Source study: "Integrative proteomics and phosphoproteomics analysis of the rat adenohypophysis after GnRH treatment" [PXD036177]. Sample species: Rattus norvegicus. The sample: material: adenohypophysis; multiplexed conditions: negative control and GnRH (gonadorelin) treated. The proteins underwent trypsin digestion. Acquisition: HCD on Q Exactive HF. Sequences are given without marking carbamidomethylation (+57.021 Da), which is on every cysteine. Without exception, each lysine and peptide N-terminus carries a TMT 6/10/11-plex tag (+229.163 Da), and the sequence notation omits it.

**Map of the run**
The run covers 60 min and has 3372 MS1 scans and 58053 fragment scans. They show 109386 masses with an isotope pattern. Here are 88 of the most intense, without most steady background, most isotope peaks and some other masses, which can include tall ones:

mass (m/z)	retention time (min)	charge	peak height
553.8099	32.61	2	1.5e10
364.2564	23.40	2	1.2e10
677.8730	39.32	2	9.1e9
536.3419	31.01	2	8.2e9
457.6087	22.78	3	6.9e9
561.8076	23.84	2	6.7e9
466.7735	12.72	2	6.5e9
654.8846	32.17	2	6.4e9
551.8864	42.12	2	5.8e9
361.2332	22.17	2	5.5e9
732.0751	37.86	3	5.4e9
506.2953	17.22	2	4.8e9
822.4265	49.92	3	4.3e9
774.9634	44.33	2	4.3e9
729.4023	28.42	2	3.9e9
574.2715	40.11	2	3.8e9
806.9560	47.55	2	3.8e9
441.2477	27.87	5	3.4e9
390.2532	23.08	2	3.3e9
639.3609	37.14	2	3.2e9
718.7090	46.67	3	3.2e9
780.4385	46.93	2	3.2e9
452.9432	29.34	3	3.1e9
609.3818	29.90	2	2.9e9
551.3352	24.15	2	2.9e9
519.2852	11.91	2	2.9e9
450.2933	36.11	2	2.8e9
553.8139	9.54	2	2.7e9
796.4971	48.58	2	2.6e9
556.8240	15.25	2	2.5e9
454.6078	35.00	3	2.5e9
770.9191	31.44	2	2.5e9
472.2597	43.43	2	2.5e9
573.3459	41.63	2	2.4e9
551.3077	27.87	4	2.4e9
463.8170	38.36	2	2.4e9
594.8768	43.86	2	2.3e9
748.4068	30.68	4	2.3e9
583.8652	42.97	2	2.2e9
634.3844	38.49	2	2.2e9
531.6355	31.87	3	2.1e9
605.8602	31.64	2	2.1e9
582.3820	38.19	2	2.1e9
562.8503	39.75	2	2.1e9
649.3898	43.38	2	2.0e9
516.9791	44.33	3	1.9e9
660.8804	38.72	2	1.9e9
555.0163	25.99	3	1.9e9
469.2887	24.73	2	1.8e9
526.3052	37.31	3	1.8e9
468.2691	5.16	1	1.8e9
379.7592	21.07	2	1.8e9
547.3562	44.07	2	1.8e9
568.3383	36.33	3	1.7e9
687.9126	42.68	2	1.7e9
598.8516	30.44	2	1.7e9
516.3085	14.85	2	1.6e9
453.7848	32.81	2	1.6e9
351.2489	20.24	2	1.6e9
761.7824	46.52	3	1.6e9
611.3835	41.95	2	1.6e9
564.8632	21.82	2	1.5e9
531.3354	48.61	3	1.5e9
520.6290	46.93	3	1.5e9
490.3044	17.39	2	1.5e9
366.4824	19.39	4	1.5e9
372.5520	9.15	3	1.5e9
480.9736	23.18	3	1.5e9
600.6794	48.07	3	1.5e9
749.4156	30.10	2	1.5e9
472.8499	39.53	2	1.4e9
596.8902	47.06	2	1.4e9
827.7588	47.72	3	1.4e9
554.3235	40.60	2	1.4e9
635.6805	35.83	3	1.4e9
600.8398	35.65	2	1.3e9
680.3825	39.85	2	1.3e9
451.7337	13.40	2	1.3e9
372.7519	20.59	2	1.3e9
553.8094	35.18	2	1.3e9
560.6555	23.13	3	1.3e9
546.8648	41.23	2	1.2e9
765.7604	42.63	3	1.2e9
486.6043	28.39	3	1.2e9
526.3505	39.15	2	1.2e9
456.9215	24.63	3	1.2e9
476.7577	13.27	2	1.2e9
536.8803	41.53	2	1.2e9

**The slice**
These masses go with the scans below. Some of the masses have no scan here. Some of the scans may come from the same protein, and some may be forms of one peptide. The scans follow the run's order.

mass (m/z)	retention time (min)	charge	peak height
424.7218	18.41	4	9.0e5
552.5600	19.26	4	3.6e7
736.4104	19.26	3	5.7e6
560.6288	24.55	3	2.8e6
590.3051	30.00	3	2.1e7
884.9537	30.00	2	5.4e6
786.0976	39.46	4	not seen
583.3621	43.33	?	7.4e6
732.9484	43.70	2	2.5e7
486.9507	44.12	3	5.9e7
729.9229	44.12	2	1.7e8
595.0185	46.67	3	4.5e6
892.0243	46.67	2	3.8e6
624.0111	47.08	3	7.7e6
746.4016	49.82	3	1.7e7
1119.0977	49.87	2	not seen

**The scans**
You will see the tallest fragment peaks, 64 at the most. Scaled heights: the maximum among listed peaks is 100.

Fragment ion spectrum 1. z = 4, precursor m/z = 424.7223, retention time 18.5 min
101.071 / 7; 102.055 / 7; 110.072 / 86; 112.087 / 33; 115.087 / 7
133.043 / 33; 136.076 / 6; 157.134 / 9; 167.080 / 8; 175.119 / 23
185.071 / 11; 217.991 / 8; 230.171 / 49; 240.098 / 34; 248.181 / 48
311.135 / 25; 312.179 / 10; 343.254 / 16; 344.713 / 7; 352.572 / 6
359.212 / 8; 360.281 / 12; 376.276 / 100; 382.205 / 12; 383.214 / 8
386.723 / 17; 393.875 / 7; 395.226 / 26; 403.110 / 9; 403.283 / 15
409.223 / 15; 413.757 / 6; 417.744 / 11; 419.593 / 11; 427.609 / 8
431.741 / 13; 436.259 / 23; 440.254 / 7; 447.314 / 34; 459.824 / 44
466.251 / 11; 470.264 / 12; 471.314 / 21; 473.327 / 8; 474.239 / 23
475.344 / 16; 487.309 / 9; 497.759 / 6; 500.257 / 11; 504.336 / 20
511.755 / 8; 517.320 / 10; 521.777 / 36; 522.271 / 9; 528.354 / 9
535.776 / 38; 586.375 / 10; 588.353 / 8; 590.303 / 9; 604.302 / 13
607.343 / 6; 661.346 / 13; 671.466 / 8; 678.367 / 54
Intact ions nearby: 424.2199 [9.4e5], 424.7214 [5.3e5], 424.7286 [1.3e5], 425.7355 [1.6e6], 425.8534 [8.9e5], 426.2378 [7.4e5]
Best candidate: LQVCGHEM[+15.9949]LAHR [90%]
Identified fragments: 175.119 is y(1), 312.179 is y(2), 383.214 is y(3), 343.254 is b(1), 471.314 is b(2), 101.071 is immonium Q, 102.055 is immonium E, 110.072 is immonium H, 112.087 is immonium R-NH3, 133.043 is immonium C(cam), 230.171 is cleaved tag

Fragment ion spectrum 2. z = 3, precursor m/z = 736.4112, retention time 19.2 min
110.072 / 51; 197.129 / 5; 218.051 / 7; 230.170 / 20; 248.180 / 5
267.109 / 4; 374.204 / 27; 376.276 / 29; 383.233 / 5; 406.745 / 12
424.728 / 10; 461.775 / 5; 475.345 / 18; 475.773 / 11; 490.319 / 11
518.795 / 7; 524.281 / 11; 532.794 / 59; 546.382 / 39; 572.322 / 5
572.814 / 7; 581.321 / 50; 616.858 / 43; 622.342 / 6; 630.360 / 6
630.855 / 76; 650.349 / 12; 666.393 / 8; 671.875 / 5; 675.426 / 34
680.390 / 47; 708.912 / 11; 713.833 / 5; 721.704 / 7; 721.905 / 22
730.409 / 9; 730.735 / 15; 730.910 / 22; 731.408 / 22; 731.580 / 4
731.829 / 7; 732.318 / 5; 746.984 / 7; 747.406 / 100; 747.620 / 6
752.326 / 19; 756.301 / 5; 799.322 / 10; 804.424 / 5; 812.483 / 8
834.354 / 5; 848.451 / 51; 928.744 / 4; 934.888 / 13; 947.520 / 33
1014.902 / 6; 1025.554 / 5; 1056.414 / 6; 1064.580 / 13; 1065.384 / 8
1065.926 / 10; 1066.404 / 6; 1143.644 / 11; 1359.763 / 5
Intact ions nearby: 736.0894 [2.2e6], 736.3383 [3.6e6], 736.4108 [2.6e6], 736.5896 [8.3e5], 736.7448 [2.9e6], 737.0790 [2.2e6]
Best candidate: RELHGQNPVVTPCNK [99%]
Identified fragments: 376.276 is y(1), 490.319 is y(2), 650.349 is y(3), 747.406 is y(4), 374.204 is y(4)++, 848.451 is y(5), 424.728 is y(5)++, 947.520 is y(6), 1143.644 is y(8), 572.322 is y(8)++, 383.233 is b(4)++, 475.773 is b(6)++, 1064.580 is b(7), 532.794 is b(7)++, 581.321 is b(8)++, 630.855 is b(9)++, 1359.763 is b(10), 680.390 is b(10)++, 730.910 is b(11)++, 524.281 is b(7)-NH3++, 572.814 is b(8)-NH3++, 622.342 is b(9)-NH3++, 671.875 is b(10)-NH3++, 721.905 is b(11)-H2O++, 730.409 is parent-H2O+++, 730.735 is parent-NH3+++, 197.129 is PV internal, 110.072 is immonium H, 230.170 is cleaved tag, 731.408 is b(11)++ M+1

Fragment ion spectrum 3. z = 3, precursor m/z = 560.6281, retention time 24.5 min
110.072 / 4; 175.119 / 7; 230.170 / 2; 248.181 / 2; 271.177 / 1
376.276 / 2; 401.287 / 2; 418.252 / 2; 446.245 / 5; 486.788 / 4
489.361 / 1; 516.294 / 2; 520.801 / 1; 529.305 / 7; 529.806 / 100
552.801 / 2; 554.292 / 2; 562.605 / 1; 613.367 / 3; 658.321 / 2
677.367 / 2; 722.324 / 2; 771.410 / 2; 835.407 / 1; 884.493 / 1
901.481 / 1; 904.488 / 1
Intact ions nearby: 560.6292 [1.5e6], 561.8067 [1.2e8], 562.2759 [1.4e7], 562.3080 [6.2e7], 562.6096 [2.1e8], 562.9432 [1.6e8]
Best candidate: LQVCGHEMLAHR [60%] / SETVLTCSNGRAR [5%]
The evidence is split between these peptides.
Identified fragments (first sequence): 175.119 is y(1), 110.072 is immonium H, 230.170 is cleaved tag

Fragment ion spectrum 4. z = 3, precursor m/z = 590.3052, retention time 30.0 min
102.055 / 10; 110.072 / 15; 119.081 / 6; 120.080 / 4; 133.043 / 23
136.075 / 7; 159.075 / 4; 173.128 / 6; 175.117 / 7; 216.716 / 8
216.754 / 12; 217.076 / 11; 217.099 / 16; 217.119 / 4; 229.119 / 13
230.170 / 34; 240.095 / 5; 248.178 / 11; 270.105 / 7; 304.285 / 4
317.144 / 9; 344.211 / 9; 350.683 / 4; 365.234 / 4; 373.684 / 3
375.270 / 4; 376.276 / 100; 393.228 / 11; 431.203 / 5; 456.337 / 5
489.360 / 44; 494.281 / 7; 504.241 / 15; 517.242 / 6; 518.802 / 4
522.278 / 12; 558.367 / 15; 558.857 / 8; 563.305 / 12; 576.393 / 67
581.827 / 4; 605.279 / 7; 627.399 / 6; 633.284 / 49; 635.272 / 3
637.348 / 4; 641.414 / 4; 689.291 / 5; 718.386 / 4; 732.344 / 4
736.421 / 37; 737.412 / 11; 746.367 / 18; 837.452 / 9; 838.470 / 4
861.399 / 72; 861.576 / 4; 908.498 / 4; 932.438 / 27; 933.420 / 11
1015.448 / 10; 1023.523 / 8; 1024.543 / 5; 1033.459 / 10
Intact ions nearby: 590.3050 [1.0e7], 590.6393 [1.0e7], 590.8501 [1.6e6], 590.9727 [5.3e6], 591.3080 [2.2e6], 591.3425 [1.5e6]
Best candidate: NCELDATCSIK [99%]
Identified fragments: 376.276 is y(1), 489.360 is y(2), 576.393 is y(3), 736.421 is y(4), 908.498 is y(6), 1023.523 is y(7), 344.211 is b(1), 504.241 is b(2), 633.284 is b(3), 746.367 is b(4), 861.399 is b(5), 932.438 is b(6), 229.119 is LD internal, 102.055 is immonium E, 133.043 is immonium C(cam), 230.170 is cleaved tag

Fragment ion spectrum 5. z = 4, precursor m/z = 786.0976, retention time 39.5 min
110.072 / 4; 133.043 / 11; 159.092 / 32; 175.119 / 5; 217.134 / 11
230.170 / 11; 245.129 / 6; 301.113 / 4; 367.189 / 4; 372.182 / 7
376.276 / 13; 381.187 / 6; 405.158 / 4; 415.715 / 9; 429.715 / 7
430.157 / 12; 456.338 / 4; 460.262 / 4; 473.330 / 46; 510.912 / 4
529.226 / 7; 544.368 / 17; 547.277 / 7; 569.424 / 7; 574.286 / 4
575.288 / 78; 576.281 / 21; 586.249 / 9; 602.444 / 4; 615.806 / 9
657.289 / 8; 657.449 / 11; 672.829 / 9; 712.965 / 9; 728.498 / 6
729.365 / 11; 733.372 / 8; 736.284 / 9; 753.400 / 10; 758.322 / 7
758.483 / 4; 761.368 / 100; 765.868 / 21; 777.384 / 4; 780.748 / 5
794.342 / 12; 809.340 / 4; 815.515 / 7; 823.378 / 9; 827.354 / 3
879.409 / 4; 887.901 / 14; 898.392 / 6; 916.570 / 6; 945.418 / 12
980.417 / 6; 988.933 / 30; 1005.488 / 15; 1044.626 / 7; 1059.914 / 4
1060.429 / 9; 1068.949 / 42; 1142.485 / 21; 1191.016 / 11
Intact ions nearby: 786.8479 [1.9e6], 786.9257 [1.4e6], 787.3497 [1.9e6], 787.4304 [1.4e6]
Best candidate: ETDWPFCSDEDWNHKCPSGCR [99%]
Identified fragments: 175.119 is y(1), 736.284 is y(6), 547.277 is y(7)++, 615.806 is y(8)++, 672.829 is y(9)++, 765.868 is y(10)++, 510.912 is y(10)+++, 823.378 is y(11)++, 887.901 is y(12)++, 945.418 is y(13)++, 988.933 is y(14)++, 1068.949 is y(15)++, 712.965 is y(15)+++, 1142.485 is y(16)++, 1191.016 is y(17)++, 794.342 is y(17)+++, 460.262 is b(2), 575.288 is b(3), 761.368 is b(4), 1005.488 is b(6), 980.417 is y(14)-NH3++, 1060.429 is y(15)-NH3++, 733.372 is a(4), 217.134 is PF-CO internal, 245.129 is PF internal, 405.158 is PFC internal, 110.072 is immonium H, 133.043 is immonium C(cam), 159.092 is immonium W, 230.170 is cleaved tag

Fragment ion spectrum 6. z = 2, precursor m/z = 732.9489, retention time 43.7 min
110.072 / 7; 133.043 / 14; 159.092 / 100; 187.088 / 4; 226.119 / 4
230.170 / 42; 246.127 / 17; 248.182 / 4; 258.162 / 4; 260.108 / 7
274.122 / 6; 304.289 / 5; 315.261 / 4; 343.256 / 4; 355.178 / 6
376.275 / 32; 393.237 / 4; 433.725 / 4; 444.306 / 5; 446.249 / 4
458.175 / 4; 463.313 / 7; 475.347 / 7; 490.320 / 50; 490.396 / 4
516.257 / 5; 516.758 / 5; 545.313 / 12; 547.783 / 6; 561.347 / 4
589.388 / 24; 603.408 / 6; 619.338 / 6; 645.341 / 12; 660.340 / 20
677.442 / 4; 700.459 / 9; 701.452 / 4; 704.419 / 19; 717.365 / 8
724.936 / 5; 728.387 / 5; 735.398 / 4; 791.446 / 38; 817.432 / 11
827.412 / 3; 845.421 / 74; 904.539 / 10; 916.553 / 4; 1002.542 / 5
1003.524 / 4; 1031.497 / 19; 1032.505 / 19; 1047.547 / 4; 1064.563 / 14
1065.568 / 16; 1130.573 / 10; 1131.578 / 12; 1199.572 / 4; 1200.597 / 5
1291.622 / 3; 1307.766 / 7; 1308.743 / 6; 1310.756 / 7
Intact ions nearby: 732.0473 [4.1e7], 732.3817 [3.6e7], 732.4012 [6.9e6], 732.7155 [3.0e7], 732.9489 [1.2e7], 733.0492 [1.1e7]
Best candidate: LTMLNTVSK [60%] / FLLPSQSSK [5%]
The evidence is split between these peptides.
Identified fragments (first sequence): 376.275 is y(1), 463.313 is y(2), 343.256 is b(1), 444.306 is b(2), 315.261 is a(1), 230.170 is cleaved tag

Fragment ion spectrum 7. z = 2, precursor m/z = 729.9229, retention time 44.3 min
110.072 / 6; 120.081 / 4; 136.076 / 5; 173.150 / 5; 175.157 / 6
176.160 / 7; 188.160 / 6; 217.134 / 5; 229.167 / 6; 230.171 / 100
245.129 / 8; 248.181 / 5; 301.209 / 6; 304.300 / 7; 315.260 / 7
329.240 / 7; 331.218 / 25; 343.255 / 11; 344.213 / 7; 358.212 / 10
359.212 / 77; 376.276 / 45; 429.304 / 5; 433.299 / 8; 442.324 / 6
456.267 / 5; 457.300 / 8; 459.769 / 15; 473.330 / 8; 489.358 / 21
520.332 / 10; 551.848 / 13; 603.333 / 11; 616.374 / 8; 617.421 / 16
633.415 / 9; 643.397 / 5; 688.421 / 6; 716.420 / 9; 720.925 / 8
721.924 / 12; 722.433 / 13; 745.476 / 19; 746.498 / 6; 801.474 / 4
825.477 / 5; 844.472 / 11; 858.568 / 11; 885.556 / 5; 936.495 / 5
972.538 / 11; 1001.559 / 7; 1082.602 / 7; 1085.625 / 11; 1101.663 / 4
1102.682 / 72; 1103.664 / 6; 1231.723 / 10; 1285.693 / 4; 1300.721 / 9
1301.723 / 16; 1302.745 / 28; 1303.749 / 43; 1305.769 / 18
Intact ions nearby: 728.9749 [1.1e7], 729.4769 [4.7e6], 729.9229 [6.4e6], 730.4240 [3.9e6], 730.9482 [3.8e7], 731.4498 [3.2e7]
Best candidate: FGSLTSNFK [90%]
Identified fragments: 376.276 is y(1), 825.477 is y(5), 1082.602 is y(8), 936.495 is b(7), 616.374 is b(4)-H2O, 720.925 is parent-H2O++, 120.081 is immonium F, 230.171 is cleaved tag

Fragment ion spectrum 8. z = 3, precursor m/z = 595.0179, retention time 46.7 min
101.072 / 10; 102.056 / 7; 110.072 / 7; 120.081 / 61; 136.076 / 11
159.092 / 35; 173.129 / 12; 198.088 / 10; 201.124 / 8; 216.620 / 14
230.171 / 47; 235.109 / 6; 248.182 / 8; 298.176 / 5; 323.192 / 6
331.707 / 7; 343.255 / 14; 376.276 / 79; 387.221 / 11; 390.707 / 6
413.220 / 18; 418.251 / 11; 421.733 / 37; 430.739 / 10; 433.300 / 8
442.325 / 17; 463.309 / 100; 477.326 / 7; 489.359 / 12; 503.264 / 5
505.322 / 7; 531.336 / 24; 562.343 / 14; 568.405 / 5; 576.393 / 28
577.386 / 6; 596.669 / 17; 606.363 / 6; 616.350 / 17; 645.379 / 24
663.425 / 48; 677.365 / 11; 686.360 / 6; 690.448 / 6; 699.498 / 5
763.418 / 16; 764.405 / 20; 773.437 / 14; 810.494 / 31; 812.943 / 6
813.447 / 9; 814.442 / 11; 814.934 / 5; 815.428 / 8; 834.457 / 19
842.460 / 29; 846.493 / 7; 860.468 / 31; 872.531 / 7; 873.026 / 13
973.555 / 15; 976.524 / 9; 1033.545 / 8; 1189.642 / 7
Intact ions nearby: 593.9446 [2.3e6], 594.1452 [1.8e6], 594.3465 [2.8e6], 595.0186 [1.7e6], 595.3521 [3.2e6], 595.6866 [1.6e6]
Best candidate: TSLNQSLFSISK [99%]
Identified fragments: 376.276 is y(1), 463.309 is y(2), 576.393 is y(3), 663.425 is y(4), 810.494 is y(5), 418.251 is b(2), 531.336 is b(3), 645.379 is b(4), 773.437 is b(5), 860.468 is b(6), 973.555 is b(7), 842.460 is b(6)-H2O, 1189.642 is b(9)-H2O, 173.129 is SL-CO internal, 201.124 is SL internal, 235.109 is FS internal, 101.072 is immonium Q, 120.081 is immonium F, 230.171 is cleaved tag

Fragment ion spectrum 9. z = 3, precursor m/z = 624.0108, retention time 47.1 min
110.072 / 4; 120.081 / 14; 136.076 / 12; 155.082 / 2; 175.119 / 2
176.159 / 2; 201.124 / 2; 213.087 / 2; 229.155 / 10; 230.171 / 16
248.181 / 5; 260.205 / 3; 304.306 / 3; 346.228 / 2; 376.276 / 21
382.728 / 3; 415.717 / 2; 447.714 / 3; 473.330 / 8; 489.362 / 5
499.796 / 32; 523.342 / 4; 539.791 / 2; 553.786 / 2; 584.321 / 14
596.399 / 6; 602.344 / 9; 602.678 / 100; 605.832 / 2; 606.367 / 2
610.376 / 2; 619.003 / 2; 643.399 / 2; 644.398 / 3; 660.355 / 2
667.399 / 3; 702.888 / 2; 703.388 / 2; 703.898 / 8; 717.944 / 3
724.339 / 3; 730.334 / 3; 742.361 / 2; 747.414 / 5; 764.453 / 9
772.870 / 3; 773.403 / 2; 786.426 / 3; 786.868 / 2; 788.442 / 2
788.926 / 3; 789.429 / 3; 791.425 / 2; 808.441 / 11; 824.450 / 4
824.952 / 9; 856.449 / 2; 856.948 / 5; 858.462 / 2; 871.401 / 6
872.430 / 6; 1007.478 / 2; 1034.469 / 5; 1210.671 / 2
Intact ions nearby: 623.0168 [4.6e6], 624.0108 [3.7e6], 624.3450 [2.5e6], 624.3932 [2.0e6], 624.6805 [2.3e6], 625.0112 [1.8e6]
Best candidate: unidentified

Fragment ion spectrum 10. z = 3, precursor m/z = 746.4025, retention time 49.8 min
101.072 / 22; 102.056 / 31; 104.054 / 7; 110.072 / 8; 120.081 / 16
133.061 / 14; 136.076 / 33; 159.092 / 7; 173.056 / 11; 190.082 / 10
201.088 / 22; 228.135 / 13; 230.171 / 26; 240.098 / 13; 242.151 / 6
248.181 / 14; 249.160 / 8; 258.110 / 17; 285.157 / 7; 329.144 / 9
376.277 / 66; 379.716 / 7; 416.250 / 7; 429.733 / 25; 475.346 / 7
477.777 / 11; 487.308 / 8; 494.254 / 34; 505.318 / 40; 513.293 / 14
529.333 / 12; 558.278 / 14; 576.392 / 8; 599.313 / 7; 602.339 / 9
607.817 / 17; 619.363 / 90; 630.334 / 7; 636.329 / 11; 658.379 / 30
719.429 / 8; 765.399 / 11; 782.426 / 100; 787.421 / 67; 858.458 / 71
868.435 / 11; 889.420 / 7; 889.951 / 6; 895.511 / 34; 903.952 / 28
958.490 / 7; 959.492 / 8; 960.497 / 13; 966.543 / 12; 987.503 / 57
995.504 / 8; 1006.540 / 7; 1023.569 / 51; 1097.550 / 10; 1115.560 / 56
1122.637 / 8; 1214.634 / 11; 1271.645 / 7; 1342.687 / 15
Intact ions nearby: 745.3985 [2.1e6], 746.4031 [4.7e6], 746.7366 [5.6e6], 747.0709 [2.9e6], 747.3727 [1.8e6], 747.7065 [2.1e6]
Best candidate: WLEEAEQVGALYNEK [99%]
Identified fragments: 376.277 is y(1), 505.318 is y(2), 619.363 is y(3), 782.426 is y(4), 895.511 is y(5), 966.543 is y(6), 1023.569 is y(7), 1122.637 is y(8), 416.250 is b(1), 529.333 is b(2), 658.379 is b(3), 787.421 is b(4), 858.458 is b(5), 987.503 is b(6), 1115.560 is b(7), 1214.634 is b(8), 1271.645 is b(9), 1342.687 is b(10), 487.308 is y(2)-H2O, 602.339 is y(3)-NH3, 765.399 is y(4)-NH3, 1006.540 is y(7)-NH3, 1097.550 is b(7)-H2O, 201.088 is EA internal, 228.135 is QV internal, 240.098 is EQ-H2O internal, 242.151 is GAL internal, 258.110 is EQ internal, 285.157 is QVG internal, 329.144 is AEQ internal, 101.072 is immonium Q, 102.056 is immonium E, 136.076 is immonium Y, 159.092 is immonium W, 230.171 is cleaved tag

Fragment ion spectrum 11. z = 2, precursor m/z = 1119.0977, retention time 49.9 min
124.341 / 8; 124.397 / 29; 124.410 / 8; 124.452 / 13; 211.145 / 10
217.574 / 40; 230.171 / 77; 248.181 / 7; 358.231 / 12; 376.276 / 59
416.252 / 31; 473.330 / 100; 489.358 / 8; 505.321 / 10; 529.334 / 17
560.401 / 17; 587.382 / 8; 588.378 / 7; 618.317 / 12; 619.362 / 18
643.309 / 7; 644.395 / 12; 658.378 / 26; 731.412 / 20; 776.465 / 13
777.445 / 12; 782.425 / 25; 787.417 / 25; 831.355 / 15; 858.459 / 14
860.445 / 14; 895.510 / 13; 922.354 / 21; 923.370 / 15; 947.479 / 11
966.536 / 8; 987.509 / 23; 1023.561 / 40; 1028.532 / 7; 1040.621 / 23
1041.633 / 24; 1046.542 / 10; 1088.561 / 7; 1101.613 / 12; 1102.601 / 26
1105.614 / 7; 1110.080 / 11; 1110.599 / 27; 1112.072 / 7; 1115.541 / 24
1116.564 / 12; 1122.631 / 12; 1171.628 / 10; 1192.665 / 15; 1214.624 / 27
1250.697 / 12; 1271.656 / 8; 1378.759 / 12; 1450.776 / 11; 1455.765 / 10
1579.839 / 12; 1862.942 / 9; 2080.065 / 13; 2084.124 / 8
Same neutral mass as scan 10, at another charge and at about the same time. The peaks in common include that scan's y(1), y(2), y(3), y(4), y(5), y(6), y(7) and y(8).
Best candidate: WLEEAEQVGALYNEK [99%]
Identified fragments: 376.276 is y(1), 505.321 is y(2), 619.362 is y(3), 782.425 is y(4), 895.510 is y(5), 966.536 is y(6), 1023.561 is y(7), 1122.631 is y(8), 1250.697 is y(9), 1450.776 is y(11), 1579.839 is y(12), 416.252 is b(1), 529.334 is b(2), 658.378 is b(3), 787.417 is b(4), 858.459 is b(5), 987.509 is b(6), 1115.541 is b(7), 1214.624 is b(8), 1271.656 is b(9), 1455.765 is b(11), 1105.614 is y(8)-NH3, 1110.080 is parent-H2O++, 1110.599 is parent-NH3++, 230.171 is cleaved tag

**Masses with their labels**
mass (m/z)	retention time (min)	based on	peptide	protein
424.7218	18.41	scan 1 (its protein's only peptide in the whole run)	LQVCGHEM[+15.9949]LAHR	Ivns1abp (rests on one peptide)
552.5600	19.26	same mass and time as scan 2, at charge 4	RELHGQNPVVTPCNK	Cpsf6
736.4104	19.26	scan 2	RELHGQNPVVTPCNK	Cpsf6
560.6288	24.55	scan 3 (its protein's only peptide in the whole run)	LQVCGHEMLAHR (uncertain)	Ivns1abp, if the peptide is right (rests on one peptide)
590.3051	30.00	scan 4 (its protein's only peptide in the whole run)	NCELDATCSIK	F9 (rests on one peptide)
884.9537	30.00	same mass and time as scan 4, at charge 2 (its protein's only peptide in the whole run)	NCELDATCSIK	F9 (rests on one peptide)
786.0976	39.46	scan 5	ETDWPFCSDEDWNHKCPSGCR	Fga
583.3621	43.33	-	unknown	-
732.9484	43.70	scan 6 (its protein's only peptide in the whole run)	LTMLNTVSK (uncertain)	Sh3gl1, if the peptide is right (rests on one peptide)
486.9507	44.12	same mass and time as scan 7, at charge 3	FGSLTSNFK	Fga
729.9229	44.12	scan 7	FGSLTSNFK	Fga
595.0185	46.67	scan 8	TSLNQSLFSISK	Pou1f1
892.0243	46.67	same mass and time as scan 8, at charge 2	TSLNQSLFSISK	Pou1f1
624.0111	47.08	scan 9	unknown	-
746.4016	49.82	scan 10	WLEEAEQVGALYNEK	Pou1f1
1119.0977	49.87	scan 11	WLEEAEQVGALYNEK	Pou1f1

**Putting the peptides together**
- Scans 5 and 7: 2 peptides of Fibrinogen alpha chain (Fga, P06399). These scans cover residues 50-70 and 468-476 of its 782 residues.
- Scans 8, 10 and 11: 2 peptides of Pituitary-specific positive transcription factor 1 (Pou1f1, P10037). These scans cover residues 193-207 and 274-285 of its 291 residues.